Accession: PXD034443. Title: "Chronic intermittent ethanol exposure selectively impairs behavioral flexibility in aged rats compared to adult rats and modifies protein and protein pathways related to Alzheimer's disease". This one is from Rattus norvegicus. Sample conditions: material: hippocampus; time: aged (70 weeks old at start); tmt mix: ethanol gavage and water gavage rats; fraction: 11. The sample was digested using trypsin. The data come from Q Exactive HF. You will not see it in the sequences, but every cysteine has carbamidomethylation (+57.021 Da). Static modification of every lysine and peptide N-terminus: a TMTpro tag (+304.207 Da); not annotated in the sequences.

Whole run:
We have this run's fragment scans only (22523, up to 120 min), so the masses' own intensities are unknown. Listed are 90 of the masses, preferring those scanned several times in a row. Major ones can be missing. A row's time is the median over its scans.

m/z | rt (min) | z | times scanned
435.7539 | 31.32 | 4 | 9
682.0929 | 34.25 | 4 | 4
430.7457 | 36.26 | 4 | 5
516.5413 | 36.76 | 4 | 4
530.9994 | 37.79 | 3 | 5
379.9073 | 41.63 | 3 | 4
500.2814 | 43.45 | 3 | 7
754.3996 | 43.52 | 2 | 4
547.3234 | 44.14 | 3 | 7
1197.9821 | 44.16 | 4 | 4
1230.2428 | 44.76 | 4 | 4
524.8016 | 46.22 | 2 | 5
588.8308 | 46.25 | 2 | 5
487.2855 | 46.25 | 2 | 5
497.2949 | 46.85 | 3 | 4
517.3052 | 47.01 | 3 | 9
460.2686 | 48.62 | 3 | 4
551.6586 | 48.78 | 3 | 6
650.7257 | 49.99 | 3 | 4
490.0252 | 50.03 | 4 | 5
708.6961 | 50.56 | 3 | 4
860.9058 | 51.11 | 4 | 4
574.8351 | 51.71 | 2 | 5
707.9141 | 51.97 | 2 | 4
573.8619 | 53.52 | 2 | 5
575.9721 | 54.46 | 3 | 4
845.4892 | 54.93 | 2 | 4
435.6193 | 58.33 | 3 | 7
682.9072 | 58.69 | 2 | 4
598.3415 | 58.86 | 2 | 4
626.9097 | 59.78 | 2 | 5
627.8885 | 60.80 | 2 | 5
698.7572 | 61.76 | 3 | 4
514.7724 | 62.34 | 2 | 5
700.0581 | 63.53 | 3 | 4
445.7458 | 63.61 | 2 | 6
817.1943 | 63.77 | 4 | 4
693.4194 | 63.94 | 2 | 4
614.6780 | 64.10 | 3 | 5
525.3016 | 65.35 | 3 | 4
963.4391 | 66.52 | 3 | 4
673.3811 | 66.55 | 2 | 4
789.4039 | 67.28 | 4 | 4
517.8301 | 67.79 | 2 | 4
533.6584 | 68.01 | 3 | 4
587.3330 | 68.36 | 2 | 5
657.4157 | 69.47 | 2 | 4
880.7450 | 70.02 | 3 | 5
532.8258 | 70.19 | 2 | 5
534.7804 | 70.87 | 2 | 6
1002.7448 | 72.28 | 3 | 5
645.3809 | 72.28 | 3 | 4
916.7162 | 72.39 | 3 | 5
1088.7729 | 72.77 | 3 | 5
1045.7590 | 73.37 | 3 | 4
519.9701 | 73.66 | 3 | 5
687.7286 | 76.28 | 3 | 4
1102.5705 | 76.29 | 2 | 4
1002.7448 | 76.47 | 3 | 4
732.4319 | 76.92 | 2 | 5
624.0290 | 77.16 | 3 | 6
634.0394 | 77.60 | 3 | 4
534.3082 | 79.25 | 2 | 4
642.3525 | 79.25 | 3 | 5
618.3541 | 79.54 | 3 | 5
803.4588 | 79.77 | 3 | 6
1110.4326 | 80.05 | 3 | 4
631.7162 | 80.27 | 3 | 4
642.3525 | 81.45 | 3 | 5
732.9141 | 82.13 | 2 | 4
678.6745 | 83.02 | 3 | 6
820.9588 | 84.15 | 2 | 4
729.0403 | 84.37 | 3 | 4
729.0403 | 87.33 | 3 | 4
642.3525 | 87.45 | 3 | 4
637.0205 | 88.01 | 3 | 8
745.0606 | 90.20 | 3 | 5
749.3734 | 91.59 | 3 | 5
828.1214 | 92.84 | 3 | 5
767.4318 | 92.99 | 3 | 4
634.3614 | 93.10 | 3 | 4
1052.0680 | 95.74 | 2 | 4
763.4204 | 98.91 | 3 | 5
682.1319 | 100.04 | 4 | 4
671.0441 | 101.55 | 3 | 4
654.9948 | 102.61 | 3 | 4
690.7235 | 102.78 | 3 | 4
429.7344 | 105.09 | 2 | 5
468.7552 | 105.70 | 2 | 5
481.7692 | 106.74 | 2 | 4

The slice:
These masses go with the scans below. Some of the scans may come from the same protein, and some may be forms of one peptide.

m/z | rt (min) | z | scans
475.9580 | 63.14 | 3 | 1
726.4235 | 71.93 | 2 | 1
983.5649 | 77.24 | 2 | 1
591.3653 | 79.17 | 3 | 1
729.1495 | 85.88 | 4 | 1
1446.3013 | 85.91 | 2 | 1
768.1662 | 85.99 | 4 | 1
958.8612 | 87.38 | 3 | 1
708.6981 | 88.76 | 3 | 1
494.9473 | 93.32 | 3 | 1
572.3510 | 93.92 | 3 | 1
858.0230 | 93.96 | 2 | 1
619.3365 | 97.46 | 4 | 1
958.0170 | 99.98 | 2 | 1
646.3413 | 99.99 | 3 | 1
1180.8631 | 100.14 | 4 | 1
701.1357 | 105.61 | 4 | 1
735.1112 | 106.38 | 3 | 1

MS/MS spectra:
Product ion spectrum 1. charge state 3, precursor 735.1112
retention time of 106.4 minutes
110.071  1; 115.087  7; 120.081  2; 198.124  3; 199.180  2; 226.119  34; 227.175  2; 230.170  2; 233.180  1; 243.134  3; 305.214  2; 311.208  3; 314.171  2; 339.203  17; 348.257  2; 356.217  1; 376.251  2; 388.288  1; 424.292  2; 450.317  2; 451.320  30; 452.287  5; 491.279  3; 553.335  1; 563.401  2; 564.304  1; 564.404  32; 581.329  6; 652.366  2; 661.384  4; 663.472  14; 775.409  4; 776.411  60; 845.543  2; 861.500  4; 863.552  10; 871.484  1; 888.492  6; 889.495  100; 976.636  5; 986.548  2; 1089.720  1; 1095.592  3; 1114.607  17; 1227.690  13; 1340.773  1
Explained peaks: 451.320: y(1), 564.404: y(2), 663.472: y(3), 863.552: y(5), 976.636: y(6), 1089.720: y(7), 376.251: b(1), 491.279: b(2), 661.384: b(4), 776.411: b(5), 889.495: b(6), 986.548: b(7), 1114.607: b(8), 1227.690: b(9), 1340.773: b(10), 845.543: y(5)-H2O, 871.484: b(6)-H2O, 348.257: a(1), 861.500: a(6), 198.124: PQ-CO internal, 199.180: LL-CO internal, 226.119: PQ internal, 227.175: LL internal, 243.134: LE internal, 314.171: LEA internal, 339.203: IPQ internal, 356.217: LLE internal, 452.287: IPQL internal, 581.329: PQLLE internal, 652.366: PQLLEA internal, 305.214: whole tag
Proposed peptides: {"ADGLDIPQLLEAVLK": "99%"}
From: Fucose mutarotase (RGD1311186_predicted, A6HXF9)

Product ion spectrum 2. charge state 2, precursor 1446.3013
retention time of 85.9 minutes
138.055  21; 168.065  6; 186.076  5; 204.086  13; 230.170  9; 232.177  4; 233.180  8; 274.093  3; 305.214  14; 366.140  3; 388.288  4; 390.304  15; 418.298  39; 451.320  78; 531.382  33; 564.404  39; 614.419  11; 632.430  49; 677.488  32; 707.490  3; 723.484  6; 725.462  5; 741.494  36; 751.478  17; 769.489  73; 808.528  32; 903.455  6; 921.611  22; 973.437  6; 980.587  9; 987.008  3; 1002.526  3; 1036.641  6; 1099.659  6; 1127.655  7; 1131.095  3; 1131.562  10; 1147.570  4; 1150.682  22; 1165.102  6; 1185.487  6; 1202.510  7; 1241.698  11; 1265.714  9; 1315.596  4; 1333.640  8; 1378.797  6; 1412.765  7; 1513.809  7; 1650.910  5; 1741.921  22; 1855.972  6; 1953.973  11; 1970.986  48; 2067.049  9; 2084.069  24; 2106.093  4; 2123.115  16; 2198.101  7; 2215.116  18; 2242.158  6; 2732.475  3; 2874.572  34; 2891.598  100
Explained peaks: 451.320: y(1), 564.404: y(2), 677.488: y(3), 808.528: y(4), 921.611: y(5), 1036.641: y(6), 1150.682: y(7), 1265.714: y(8), 1378.797: y(9), 1650.910: y(12), 2123.115: y(16), 418.298: b(1), 531.382: b(2), 632.430: b(3), 769.489: b(4), 980.587: b(6), 1127.655: b(7), 1241.698: b(8), 1412.765: b(10), 1513.809: b(11), 1741.921: b(13), 1855.972: b(14), 1970.986: b(15), 2084.069: b(16), 2215.116: b(17), 2106.093: y(16)-NH3, 2242.158: y(17)-H2O, 614.419: b(3)-H2O, 751.478: b(4)-H2O, 1953.973: b(15)-NH3, 2067.049: b(16)-NH3, 2198.101: b(17)-NH3, 390.304: a(1), 741.494: a(4), 1099.659: a(7), 2891.598: p, 305.214: whole tag
Proposed peptides: {"IITHPNFNGNTLDNDIMLIK": "99%"}
From: Trypsin (P00761, Sus scrofa), a common contaminant

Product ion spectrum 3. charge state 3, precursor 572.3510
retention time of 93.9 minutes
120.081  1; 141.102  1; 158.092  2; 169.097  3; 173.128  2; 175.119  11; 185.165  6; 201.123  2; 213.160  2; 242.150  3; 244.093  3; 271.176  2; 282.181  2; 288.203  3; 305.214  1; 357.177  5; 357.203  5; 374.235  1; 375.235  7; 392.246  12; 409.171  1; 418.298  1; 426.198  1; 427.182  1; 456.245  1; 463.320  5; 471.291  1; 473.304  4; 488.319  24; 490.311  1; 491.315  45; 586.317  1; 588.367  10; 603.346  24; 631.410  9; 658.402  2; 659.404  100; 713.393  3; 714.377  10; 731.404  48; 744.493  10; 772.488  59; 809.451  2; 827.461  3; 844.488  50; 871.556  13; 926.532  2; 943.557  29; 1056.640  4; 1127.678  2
Explained peaks: 175.119: y(1), 288.203: y(2), 375.235: y(3), 488.319: y(4), 603.346: y(5), 731.404: y(6), 844.488: y(7), 943.557: y(8), 1056.640: y(9), 1127.678: y(10), 392.246: b(1), 491.315: b(2), 588.367: b(3), 659.404: b(4), 772.488: b(5), 871.556: b(6), 158.092: y(1)-NH3, 271.176: y(2)-NH3, 471.291: y(4)-NH3, 586.317: y(5)-NH3, 713.393: y(6)-H2O, 714.377: y(6)-NH3, 357.203: y(6)-H2O 2+, 827.461: y(7)-NH3, 926.532: y(8)-NH3, 473.304: b(2)-H2O, 463.320: a(2), 631.410: a(4), 744.493: a(5), 141.102: PA-CO internal, 169.097: PA internal, 173.128: LS-CO internal, 185.165: IV-CO internal, 201.123: LS internal, 213.160: IV internal, 242.150: LQ internal, 244.093: QD internal, 282.181: PAI internal, 357.177: LQD internal, 456.245: VLQD internal, 305.214: whole tag
Proposed peptides: {"SVPAIVLQDLSLR": "99%"}
From: Synaptotagmin-12 (Syt12, P97610)

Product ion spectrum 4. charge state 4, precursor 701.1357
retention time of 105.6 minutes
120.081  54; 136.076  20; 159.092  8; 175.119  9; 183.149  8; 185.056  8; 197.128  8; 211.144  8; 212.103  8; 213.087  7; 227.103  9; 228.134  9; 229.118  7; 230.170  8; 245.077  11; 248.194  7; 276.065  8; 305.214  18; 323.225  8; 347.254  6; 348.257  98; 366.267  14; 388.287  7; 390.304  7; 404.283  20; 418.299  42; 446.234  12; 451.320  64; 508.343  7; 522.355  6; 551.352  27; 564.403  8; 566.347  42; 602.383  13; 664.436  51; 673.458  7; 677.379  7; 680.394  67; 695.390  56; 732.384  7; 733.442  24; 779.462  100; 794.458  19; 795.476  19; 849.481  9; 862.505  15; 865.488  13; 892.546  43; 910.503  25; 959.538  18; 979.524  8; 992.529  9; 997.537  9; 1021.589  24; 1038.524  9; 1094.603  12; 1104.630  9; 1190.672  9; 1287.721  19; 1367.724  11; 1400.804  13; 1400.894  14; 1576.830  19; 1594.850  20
Explained peaks: 451.320: y(1), 566.347: y(2), 695.390: y(3), 794.458: y(4), 865.488: y(5), 1094.603: y(8), 418.299: b(1), 680.394: b(3), 779.462: b(4), 892.546: b(5), 1021.589: b(6), 1367.724: b(9), 1594.850: b(11), 677.379: y(3)-H2O, 1104.630: b(7)-H2O, 1576.830: b(11)-H2O, 390.304: a(1), 228.134: NL internal, 229.118: VE internal, 245.077: ED internal, 120.081: imm F, 305.214: whole tag
Proposed peptides: {"IFDVIETNMNLIGATAVEDK": "99%"}
From: Phospholipid-transporting ATPase (Atp11c, D3ZFC5)

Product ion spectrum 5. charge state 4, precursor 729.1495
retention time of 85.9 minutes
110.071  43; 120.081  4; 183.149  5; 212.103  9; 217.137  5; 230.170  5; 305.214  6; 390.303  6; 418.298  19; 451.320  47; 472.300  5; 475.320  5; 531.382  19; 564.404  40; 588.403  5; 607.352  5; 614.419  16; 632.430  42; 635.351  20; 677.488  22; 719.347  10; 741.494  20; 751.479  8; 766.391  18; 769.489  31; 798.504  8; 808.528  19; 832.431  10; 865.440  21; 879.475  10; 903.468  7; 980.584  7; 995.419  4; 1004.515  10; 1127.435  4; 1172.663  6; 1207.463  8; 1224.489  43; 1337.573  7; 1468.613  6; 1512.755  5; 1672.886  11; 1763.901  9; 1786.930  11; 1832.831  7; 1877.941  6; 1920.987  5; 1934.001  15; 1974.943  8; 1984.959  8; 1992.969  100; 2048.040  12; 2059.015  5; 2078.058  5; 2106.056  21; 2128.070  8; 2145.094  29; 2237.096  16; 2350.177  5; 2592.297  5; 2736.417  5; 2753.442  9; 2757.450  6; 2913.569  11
Compared with scan 2, this peptide measures about 21.98 Da heavier. Recurring here: scan 2's b(2), b(3), b(4), b(6), y(1), y(2), y(3) and y(4). Shifted by that mass: that scan's b(13) to 1763.901, b(14) to 1877.941, b(15) to 1992.969, b(16) to 2106.056, b(17) to 2237.096.
Explained peaks: 451.320: y(1), 564.404: y(2), 677.488: y(3), 808.528: y(4), 1672.886: y(12), 1786.930: y(13), 1934.001: y(14), 2048.040: y(15), 2145.094: y(16), 418.298: b(1), 531.382: b(2), 632.430: b(3), 769.489: b(4), 980.584: b(6), 1763.901: b(13), 1877.941: b(14), 1992.969: b(15), 2106.056: b(16), 2237.096: b(17), 2350.177: b(18), 2128.070: y(16)-NH3, 614.419: b(3)-H2O, 751.479: b(4)-H2O, 1974.943: b(15)-H2O, 390.303: a(1), 741.494: a(4), 2078.058: a(16), 2913.569: p, 212.103: PN internal, 110.071: imm H, 120.081: imm F, 305.214: whole tag
Proposed peptides: {"IITHPNFNGNTLDNDIMLIK with a sodium ion in place of a proton (+21.982 Da) (unlocalised)": "90%"}
From: Trypsin (P00761, Sus scrofa), a common contaminant

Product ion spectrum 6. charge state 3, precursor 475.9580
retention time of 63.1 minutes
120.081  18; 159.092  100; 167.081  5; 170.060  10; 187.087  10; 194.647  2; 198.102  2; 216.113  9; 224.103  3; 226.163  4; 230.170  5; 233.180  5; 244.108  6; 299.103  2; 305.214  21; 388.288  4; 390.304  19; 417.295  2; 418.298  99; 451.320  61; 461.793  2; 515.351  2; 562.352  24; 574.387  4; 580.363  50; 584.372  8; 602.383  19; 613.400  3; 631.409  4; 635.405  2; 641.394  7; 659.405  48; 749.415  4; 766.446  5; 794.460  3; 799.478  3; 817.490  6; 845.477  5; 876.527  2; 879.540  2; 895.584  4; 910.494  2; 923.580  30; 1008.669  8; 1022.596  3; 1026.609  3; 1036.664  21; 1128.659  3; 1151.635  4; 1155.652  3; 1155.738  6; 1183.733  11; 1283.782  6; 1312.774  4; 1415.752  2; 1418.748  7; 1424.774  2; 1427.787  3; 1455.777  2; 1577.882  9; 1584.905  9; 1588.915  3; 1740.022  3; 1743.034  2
Explained peaks: 451.320: y(1), 226.163: y(1) 2+, 580.363: y(2), 766.446: y(3), 910.494: y(5), 418.298: b(1), 515.351: b(2), 602.383: b(3), 659.405: b(4), 845.477: b(5), 562.352: y(2)-H2O, 749.415: y(3)-NH3, 584.372: b(3)-H2O, 641.394: b(4)-H2O, 390.304: a(1), 574.387: a(3), 631.409: a(4), 817.490: a(5), 216.113: GW-CO internal, 244.108: GW internal, 159.092: imm W, 305.214: whole tag
Proposed peptides: {"LPSGWEK isolated at M+1": "90%"}
From: Peptidyl-prolyl cis-trans isomerase (Pin1, B0BNL2)

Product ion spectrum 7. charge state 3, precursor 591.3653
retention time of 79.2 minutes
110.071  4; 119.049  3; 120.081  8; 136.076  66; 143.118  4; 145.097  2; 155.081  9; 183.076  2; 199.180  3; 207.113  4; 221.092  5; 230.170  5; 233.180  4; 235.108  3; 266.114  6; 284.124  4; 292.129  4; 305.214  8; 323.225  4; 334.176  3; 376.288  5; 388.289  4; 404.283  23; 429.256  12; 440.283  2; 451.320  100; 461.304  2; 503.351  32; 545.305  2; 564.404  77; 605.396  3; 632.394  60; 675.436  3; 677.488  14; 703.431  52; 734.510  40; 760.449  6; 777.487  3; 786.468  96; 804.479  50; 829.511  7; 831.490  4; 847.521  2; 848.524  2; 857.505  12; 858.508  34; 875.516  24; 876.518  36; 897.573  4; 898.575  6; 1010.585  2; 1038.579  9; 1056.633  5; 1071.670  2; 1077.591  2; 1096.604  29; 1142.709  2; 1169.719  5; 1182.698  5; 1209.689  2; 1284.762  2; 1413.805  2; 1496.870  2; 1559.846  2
Explained peaks: 451.320: y(1), 564.404: y(2), 677.488: y(3), 734.510: y(4), 897.573: y(5), 404.283: b(1), 503.351: b(2), 632.394: b(3), 703.431: b(4), 804.479: b(5), 875.516: b(6), 1038.579: b(7), 786.468: b(5)-H2O, 857.505: b(6)-H2O, 1077.591: b(8)-H2O, 376.288: a(1), 675.436: a(4), 847.521: a(6), 1010.585: a(7), 207.113: AY-CO internal, 221.092: YG internal, 235.108: AY internal, 292.129: AYG internal, 334.176: YGL internal, 136.076: imm Y, 305.214: whole tag
Proposed peptides: {"VVEATAYGLIK": "99%"}
From: Mast/stem cell growth factor receptor (Kit, Q63116)

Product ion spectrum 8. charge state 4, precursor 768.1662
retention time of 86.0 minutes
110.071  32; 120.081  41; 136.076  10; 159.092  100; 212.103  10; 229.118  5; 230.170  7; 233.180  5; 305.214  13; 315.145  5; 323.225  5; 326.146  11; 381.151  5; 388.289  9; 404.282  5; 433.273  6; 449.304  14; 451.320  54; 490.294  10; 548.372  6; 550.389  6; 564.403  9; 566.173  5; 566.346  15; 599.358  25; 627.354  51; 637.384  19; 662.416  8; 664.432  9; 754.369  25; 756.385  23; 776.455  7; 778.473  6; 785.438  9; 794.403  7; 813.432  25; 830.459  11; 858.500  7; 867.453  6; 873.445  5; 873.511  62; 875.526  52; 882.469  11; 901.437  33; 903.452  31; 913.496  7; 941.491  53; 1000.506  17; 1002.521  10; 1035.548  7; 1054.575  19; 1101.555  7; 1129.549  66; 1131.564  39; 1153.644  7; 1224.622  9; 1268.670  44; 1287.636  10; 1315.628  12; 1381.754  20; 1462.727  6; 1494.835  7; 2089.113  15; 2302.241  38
Explained peaks: 451.320: y(1), 566.346: y(2), 637.384: y(3), 882.469: y(5), 1224.622: y(9), 1462.727: y(11), 433.273: b(1), 490.294: b(2), 627.354: b(3), 813.432: b(4), 941.491: b(5), 1054.575: b(6), 1153.644: b(7), 1268.670: b(8), 1381.754: b(9), 1494.835: b(10), 2089.113: b(16), 2302.241: b(18), 599.358: a(3), 785.438: a(4), 913.496: a(5), 229.118: DL internal, 315.145: WQ internal, 381.151: HGAD internal, 110.071: imm H, 159.092: imm W, 305.214: whole tag
Proposed peptides: {"QGHWQIVDLLLTHGADVNMADK": "99%"}
From: Protein TANC2 (Tanc2, F1LTE0)

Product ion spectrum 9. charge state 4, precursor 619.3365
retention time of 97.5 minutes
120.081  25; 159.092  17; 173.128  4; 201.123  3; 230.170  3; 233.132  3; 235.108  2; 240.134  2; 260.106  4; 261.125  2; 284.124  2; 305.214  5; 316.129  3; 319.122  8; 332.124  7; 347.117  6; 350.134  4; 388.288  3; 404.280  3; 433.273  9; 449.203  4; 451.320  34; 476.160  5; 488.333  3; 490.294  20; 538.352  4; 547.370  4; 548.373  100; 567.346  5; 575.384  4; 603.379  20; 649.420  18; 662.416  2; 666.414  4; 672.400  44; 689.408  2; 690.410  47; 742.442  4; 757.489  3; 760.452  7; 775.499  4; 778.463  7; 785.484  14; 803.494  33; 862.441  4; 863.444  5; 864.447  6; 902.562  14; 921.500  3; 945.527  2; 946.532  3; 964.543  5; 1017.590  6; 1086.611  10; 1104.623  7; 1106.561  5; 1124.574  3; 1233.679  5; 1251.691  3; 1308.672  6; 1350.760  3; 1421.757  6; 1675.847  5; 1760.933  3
Explained peaks: 451.320: y(1), 548.373: y(2), 649.420: y(3), 778.463: y(4), 964.543: y(5), 1124.574: y(6), 433.273: b(1), 490.294: b(2), 603.379: b(3), 690.410: b(4), 803.494: b(5), 902.562: b(6), 1017.590: b(7), 1104.623: b(8), 1251.691: b(9), 1350.760: b(10), 760.452: y(4)-H2O, 946.532: y(5)-H2O, 1106.561: y(6)-H2O, 672.400: b(4)-H2O, 785.484: b(5)-H2O, 1086.611: b(8)-H2O, 1233.679: b(9)-H2O, 575.384: a(3), 662.416: a(4), 775.499: a(5), 173.128: LS-CO internal, 201.123: LS internal, 235.108: SF internal, 260.106: VC internal, 316.129: WE internal, 319.122: CW-CO internal, 332.124: DSF-H2O internal, 347.117: CW internal, 350.134: DSF internal, 449.203: VDSF internal, 476.160: CWE internal, 120.081: imm F, 159.092: imm W, 305.214: whole tag
Proposed peptides: {"QGLSLVDSFVCWETPK": "99%"}
From: Raftlin family member 2 (Rftn2, A0ABK0LKZ9)

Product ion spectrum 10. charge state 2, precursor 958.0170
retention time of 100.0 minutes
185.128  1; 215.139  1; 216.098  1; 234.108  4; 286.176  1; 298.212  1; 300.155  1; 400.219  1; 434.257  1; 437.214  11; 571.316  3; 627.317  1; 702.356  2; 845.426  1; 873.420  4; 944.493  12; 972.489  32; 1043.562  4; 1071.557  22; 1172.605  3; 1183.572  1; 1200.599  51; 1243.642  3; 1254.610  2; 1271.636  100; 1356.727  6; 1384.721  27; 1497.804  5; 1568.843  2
Explained peaks: 234.108: y(2), 434.257: b(1), 571.316: b(2), 702.356: b(3), 873.420: b(5), 972.489: b(6), 1071.557: b(7), 1200.599: b(8), 1271.636: b(9), 1384.721: b(10), 1497.804: b(11), 1568.843: b(12), 216.098: y(2)-H2O, 400.219: y(4)-H2O, 1183.572: b(8)-NH3, 1254.610: b(9)-NH3, 627.317: b(9)-H2O 2+, 845.426: a(5), 944.493: a(6), 1043.562: a(7), 1172.605: a(8), 1243.642: a(9), 1356.727: a(10), 185.128: AL internal, 215.139: LT internal, 286.176: ALT internal, 298.212: ALI internal, 300.155: VEA internal
Proposed peptides: {"EHMGNVVEALIALTN": "99%"}
From: Huntingtin interacting protein K (Hypk, A0ABK0LRE4)

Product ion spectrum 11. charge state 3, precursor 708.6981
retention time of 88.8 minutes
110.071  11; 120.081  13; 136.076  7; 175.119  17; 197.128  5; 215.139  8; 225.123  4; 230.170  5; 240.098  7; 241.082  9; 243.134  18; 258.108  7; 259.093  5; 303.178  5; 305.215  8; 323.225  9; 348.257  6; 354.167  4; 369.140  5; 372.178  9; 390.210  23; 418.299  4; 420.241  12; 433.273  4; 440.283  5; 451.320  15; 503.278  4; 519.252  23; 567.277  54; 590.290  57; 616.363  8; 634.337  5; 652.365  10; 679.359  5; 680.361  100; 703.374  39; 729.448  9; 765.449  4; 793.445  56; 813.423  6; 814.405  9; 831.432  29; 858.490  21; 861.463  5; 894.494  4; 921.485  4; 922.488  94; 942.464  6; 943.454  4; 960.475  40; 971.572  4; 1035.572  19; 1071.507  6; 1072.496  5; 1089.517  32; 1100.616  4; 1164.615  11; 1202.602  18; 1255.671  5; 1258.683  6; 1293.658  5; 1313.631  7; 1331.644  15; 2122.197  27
Explained peaks: 175.119: y(1), 303.178: y(2), 390.210: y(3), 519.252: y(4), 590.290: y(5), 703.374: y(6), 831.432: y(7), 960.475: y(8), 1089.517: y(9), 1202.602: y(10), 1331.644: y(11), 420.241: b(1), 567.277: b(2), 680.361: b(3), 793.445: b(4), 922.488: b(5), 1035.572: b(6), 1164.615: b(7), 1293.658: b(8), 813.423: y(7)-H2O, 814.405: y(7)-NH3, 942.464: y(8)-H2O, 943.454: y(8)-NH3, 1071.507: y(9)-H2O, 1072.496: y(9)-NH3, 1313.631: y(11)-H2O, 503.278: b(2)-CH4SO, 616.363: b(3)-CH4SO, 729.448: b(4)-CH4SO, 858.490: b(5)-CH4SO, 971.572: b(6)-CH4SO, 1100.616: b(7)-CH4SO, 652.365: a(3), 765.449: a(4), 894.494: a(5), 215.139: LE-CO internal, 225.123: LE-H2O internal, 240.098: EQ-H2O internal, 241.082: EE-H2O internal, 243.134: LE internal, 258.108: EQ internal, 259.093: EE internal, 354.167: ELE-H2O internal, 372.178: ELE internal, 305.215: whole tag
Proposed peptides: {"DM(ox)LLELEEQLAESQR": "99%"}
From: LRR binding FLII interacting protein 1 (Lrrfip1, A0A8I6A6Y5)

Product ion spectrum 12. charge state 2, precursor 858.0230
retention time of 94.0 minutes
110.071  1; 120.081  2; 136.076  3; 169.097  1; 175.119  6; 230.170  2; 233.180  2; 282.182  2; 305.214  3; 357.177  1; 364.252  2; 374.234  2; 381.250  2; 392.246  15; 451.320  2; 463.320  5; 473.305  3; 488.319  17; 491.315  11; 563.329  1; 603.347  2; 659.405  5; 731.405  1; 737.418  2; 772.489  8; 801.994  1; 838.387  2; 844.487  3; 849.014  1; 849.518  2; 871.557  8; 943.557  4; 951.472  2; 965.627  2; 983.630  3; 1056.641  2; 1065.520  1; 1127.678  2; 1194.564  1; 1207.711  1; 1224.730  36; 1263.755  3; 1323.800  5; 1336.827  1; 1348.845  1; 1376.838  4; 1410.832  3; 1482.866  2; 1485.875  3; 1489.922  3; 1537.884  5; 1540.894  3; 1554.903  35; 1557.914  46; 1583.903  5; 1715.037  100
Same neutral mass as scan 3, in a different charge state and at about the same time. Shared peaks include scan 3's y(1), y(4), y(5), y(6), y(7), y(8), y(9) and y(10).
Explained peaks: 175.119: y(1), 488.319: y(4), 603.347: y(5), 731.405: y(6), 844.487: y(7), 943.557: y(8), 1056.641: y(9), 1127.678: y(10), 1224.730: y(11), 1323.800: y(12), 392.246: b(1), 491.315: b(2), 659.405: b(4), 772.489: b(5), 871.557: b(6), 1207.711: y(11)-NH3, 473.305: b(2)-H2O, 364.252: a(1), 463.320: a(2), 849.014: p-H2O 2+, 1715.037: p, 282.182: PAI internal, 357.177: LQD internal, 381.250: VPAI internal, 305.214: whole tag, 849.518: p-H2O 2+ isotope
Proposed peptides: {"SVPAIVLQDLSLR": "99%"}
From: Synaptotagmin-12 (Syt12, P97610)

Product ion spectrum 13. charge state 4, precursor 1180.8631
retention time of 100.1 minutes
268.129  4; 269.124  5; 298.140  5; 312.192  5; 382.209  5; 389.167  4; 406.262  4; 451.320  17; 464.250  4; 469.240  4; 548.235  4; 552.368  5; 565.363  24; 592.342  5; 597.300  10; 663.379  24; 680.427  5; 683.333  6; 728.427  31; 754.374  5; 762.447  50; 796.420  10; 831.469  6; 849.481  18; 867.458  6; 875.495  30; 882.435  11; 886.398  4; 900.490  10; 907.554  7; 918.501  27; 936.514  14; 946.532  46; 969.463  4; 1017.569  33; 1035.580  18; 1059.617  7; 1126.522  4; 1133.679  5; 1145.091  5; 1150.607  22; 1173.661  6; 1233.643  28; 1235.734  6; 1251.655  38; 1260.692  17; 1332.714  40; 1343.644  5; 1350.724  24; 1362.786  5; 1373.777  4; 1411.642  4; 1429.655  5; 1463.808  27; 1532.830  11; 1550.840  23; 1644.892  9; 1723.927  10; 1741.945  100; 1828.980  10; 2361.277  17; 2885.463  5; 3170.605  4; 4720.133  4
Explained peaks: 451.320: y(1), 565.363: y(2), 728.427: y(3), 875.495: y(4), 946.532: y(5), 1059.617: y(6), 1173.661: y(7), 1260.692: y(8), 1373.777: y(9), 1644.892: y(12), 1741.945: y(13), 1828.980: y(14), 1145.091: y(18) 2+, 2885.463: y(24), 3170.605: y(27), 406.262: b(1), 592.342: b(2), 663.379: b(3), 762.447: b(4), 849.481: b(5), 936.514: b(6), 1035.580: b(7), 1150.607: b(8), 1251.655: b(9), 1350.724: b(10), 1463.808: b(11), 1550.840: b(12), 1723.927: y(13)-H2O, 831.469: b(5)-H2O, 918.501: b(6)-H2O, 1017.569: b(7)-H2O, 1233.643: b(9)-H2O, 1332.714: b(10)-H2O, 1532.830: b(12)-H2O, 269.124: PGN internal, 382.209: PGNL internal, 389.167: SSVD internal, 469.240: PGNLS internal, 548.235: PESFS internal, 597.300: PGNLSQ internal
Proposed peptides: {"TWAVSSVDTVLSPTSPGNLSQPESFSPPSSISNIAFYNK": "99%"}
From: Protein TANC2 (Tanc2, F1LTE0)

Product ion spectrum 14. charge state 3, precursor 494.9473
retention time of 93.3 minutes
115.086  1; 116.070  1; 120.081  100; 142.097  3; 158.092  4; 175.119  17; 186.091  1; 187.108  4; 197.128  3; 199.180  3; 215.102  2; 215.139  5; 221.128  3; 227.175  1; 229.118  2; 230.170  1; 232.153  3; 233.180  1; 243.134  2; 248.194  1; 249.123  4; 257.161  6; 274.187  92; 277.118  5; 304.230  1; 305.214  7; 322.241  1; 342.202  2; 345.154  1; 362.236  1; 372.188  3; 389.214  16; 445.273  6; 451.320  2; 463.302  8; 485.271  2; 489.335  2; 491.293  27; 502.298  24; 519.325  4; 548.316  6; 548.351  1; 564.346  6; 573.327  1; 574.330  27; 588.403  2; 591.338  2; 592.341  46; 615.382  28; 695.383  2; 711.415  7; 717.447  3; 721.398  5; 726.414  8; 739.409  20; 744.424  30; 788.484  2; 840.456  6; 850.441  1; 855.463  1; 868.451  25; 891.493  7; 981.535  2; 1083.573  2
Explained peaks: 175.119: y(1), 274.187: y(2), 389.214: y(3), 502.298: y(4), 615.382: y(5), 744.424: y(6), 891.493: y(7), 491.293: b(1), 592.341: b(2), 739.409: b(3), 868.451: b(4), 981.535: b(5), 158.092: y(1)-NH3, 257.161: y(2)-NH3, 372.188: y(3)-NH3, 485.271: y(4)-NH3, 726.414: y(6)-H2O, 574.330: b(2)-H2O, 721.398: b(3)-H2O, 850.441: b(4)-H2O, 463.302: a(1), 564.346: a(2), 711.415: a(3), 840.456: a(4), 187.108: DV-CO internal, 199.180: IL-CO internal, 215.102: DV internal, 215.139: EI-CO internal, 221.128: TF-CO internal, 227.175: IL internal, 229.118: LD internal, 243.134: EI internal, 249.123: TF internal, 277.118: FE internal, 342.202: ILD internal, 120.081: imm F, 305.214: whole tag
Proposed peptides: {"WTFEILDVR": "99%"}
From: Mast/stem cell growth factor receptor (Kit, Q63116)

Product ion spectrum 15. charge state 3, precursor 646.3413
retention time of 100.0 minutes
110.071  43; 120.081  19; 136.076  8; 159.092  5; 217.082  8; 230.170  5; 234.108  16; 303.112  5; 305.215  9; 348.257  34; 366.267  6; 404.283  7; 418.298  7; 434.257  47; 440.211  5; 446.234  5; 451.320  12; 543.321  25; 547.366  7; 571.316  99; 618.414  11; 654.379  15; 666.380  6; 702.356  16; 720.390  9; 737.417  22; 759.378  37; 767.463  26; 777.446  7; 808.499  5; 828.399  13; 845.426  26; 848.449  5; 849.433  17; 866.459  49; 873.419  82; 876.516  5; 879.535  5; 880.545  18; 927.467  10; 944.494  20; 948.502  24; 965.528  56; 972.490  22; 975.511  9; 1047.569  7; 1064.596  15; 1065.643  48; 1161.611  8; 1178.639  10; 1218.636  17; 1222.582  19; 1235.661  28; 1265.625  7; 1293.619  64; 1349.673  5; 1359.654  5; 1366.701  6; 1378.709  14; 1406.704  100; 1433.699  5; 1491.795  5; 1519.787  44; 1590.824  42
Relative to scan 10, the neutral mass is about 21.98 Da heavier. Recurring here: scan 10's b(1), b(2), b(3), b(5), b(6) and y(2). Moved by the same mass: scan 10's b(8) to 1222.582, b(9) to 1293.619, b(10) to 1406.704, b(11) to 1519.787, b(12) to 1590.824.
Explained peaks: 234.108: y(2), 866.459: y(8), 965.528: y(9), 1064.596: y(10), 1178.639: y(11), 1235.661: y(12), 1366.701: y(13), 434.257: b(1), 571.316: b(2), 702.356: b(3), 759.378: b(4), 873.419: b(5), 972.490: b(6), 1222.582: b(8), 1293.619: b(9), 1406.704: b(10), 1519.787: b(11), 1590.824: b(12), 217.082: y(2)-NH3, 848.449: y(8)-H2O, 849.433: y(8)-NH3, 948.502: y(9)-NH3, 1047.569: y(10)-NH3, 1161.611: y(11)-NH3, 1218.636: y(12)-NH3, 1349.673: y(13)-NH3, 543.321: a(2), 845.426: a(5), 944.494: a(6), 1265.625: a(9), 1378.709: a(10), 1491.795: a(11), 303.112: MGN internal, 110.071: imm H, 305.215: whole tag
Proposed peptides: {"EHMGNVVEALIALTN with a sodium ion in place of a proton (+21.982 Da); the site is not settled": "90%"}
From: Huntingtin interacting protein K (Hypk, A0ABK0LRE4)

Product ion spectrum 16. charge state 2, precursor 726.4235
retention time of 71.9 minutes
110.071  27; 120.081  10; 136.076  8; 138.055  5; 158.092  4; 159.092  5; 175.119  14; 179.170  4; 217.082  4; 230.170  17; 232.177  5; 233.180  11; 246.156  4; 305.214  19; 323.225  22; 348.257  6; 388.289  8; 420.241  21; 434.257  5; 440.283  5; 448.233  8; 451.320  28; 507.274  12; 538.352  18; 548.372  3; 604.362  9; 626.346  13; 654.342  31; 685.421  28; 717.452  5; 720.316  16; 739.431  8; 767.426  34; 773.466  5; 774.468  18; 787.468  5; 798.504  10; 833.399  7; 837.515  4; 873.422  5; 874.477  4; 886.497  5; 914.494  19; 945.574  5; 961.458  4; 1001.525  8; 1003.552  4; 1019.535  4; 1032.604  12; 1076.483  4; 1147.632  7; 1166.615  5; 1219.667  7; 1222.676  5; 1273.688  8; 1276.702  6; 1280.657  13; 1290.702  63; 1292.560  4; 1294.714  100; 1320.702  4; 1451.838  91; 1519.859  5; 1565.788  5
Explained peaks: 451.320: y(1), 538.352: y(2), 685.421: y(3), 798.504: y(4), 945.574: y(5), 1032.604: y(6), 420.241: b(1), 507.274: b(2), 654.342: b(3), 767.426: b(4), 914.494: b(5), 1001.525: b(6), 626.346: a(3), 739.431: a(4), 886.497: a(5), 1451.838: p, 120.081: imm F, 305.214: whole tag
Proposed peptides: {"DSFIFSK": "99%"}
From: Mast/stem cell growth factor receptor (Kit, Q63116)
Probably mixed in: ELGLGLSEDQISEEEAR, 3+, precursor 727.04. Ions: 175.119: y(1), 246.156: y(2), 604.362: b(3), 720.316: y(6), 774.468: b(5), 833.399: y(7), 961.458: y(8), 1076.483: y(9), 1292.560: y(11)

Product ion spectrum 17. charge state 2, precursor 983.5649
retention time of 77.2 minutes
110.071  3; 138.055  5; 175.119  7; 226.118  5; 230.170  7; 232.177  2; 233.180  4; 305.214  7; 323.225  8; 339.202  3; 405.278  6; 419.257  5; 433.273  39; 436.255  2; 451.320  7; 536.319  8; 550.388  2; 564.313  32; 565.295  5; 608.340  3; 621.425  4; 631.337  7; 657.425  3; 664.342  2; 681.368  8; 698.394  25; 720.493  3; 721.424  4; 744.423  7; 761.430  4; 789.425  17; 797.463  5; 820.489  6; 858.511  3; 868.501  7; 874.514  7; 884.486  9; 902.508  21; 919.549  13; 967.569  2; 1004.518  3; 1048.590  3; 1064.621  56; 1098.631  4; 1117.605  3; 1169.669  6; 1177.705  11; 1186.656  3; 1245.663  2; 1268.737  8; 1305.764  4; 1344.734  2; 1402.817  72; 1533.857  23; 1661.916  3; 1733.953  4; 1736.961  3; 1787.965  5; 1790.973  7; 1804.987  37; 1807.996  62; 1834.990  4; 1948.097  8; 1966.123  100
Explained peaks: 175.119: y(1), 698.394: y(6), 797.463: y(7), 868.501: y(8), 967.569: y(9), 1064.621: y(10), 1177.705: y(11), 1305.764: y(12), 1402.817: y(13), 1533.857: y(14), 433.273: b(1), 564.313: b(2), 789.425: b(4), 902.508: b(5), 1098.631: b(7), 1169.669: b(8), 1268.737: b(9), 681.368: y(6)-NH3, 405.278: a(1), 536.319: a(2), 761.430: a(4), 874.514: a(5), 1966.123: p, 226.118: PQ internal, 339.202: PQL internal, 436.255: PQLP internal, 305.214: whole tag
Proposed peptides: {"QMPQLPVAVPQQGLR": "99%"}
From: Protein TANC2 (Tanc2, F1LTE0)

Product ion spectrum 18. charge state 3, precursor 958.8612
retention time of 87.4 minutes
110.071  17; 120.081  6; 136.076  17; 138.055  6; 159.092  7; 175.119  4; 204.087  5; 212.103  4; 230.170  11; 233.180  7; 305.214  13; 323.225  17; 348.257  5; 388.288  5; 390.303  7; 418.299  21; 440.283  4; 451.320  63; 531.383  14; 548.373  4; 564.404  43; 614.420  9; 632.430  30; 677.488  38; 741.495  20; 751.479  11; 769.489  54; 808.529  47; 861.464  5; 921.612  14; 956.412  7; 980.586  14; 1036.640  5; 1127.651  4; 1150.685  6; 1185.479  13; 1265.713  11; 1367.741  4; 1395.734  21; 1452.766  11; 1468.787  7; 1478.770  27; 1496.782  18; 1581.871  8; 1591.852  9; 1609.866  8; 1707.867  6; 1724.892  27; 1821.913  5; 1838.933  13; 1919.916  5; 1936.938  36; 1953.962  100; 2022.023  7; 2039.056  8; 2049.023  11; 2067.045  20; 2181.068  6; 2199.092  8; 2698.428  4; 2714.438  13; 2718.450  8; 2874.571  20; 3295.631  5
Explained peaks: 451.320: y(1), 564.404: y(2), 677.488: y(3), 808.529: y(4), 921.612: y(5), 1036.640: y(6), 1150.685: y(7), 1265.713: y(8), 418.299: b(1), 531.383: b(2), 632.430: b(3), 769.489: b(4), 980.586: b(6), 1127.651: b(7), 1395.734: b(10), 1496.782: b(11), 1609.866: b(12), 1724.892: b(13), 1838.933: b(14), 1953.962: b(15), 2067.045: b(16), 614.420: b(3)-H2O, 751.479: b(4)-H2O, 1478.770: b(11)-H2O, 1591.852: b(12)-H2O, 1707.867: b(13)-NH3, 1821.913: b(14)-NH3, 1936.938: b(15)-NH3, 2049.023: b(16)-H2O, 2181.068: b(17)-NH3, 390.303: a(1), 741.495: a(4), 1367.741: a(10), 1468.787: a(11), 1581.871: a(12), 2039.056: a(16), 2874.571: p, 212.103: PN internal, 110.071: imm H, 120.081: imm F, 305.214: whole tag
Proposed peptides: {"IITHPNFN(-nh3)GNTLDNDIMLIK": "35%", "IITHPNFNGN(-nh3)TLDNDIMLIK": "35%"}
Same sequence; the site is what is uncertain.
From: Trypsin (P00761, Sus scrofa), a common contaminant, if the peptide is right

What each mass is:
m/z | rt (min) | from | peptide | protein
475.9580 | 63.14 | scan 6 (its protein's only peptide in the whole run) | LPSGWEK isolated at M+1 | Pin1 (rests on one peptide)
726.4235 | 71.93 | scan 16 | DSFIFSK | Kit
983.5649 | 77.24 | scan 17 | QMPQLPVAVPQQGLR | Tanc2
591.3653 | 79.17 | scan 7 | VVEATAYGLIK | Kit
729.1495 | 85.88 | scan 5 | IITHPNFNGNTLDNDIMLIK, carrying a sodium ion in place of a proton (+21.982 Da) at an undetermined site | Trypsin (P00761) of Sus scrofa, a contaminant
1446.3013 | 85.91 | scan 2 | IITHPNFNGNTLDNDIMLIK | Trypsin (P00761) of Sus scrofa, a contaminant
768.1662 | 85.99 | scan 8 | QGHWQIVDLLLTHGADVNMADK | Tanc2
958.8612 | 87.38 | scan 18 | IITHPNFN(-nh3)GNTLDNDIMLIK (only a guess) | Trypsin (P00761) of Sus scrofa, a contaminant, if the peptide is right
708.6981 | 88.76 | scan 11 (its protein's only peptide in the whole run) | DM(ox)LLELEEQLAESQR | Lrrfip1 (rests on one peptide)
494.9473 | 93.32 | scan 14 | WTFEILDVR | Kit
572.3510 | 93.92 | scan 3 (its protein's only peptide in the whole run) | SVPAIVLQDLSLR | Syt12 (rests on one peptide)
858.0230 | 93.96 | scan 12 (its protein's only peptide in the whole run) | SVPAIVLQDLSLR | Syt12 (rests on one peptide)
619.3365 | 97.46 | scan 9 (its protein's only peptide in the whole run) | QGLSLVDSFVCWETPK | Rftn2 (rests on one peptide)
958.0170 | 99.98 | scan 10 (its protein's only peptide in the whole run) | EHMGNVVEALIALTN | Hypk (rests on one peptide)
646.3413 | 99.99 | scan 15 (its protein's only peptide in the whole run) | EHMGNVVEALIALTN plus a sodium ion in place of a proton (+21.982 Da), site not determined | Hypk (rests on one peptide)
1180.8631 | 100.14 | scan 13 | TWAVSSVDTVLSPTSPGNLSQPESFSPPSSISNIAFYNK | Tanc2
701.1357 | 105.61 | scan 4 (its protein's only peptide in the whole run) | IFDVIETNMNLIGATAVEDK | Atp11c (rests on one peptide)
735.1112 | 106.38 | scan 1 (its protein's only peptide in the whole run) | ADGLDIPQLLEAVLK | Fucose mutarotase (A6HXF9) (rests on one peptide)

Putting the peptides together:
- Scans 7, 14 and 16: 3 peptides of Mast/stem cell growth factor receptor (Kit, Q63116). These scans cover residues 66-74, 605-615 and 689-695 of its 978 residues.
- Scans 8, 13 and 17: 3 peptides of Protein TANC2 (Tanc2, F1LTE0). These scans cover residues 1077-1098, 1592-1606 and 1869-1907 of its 1992 residues.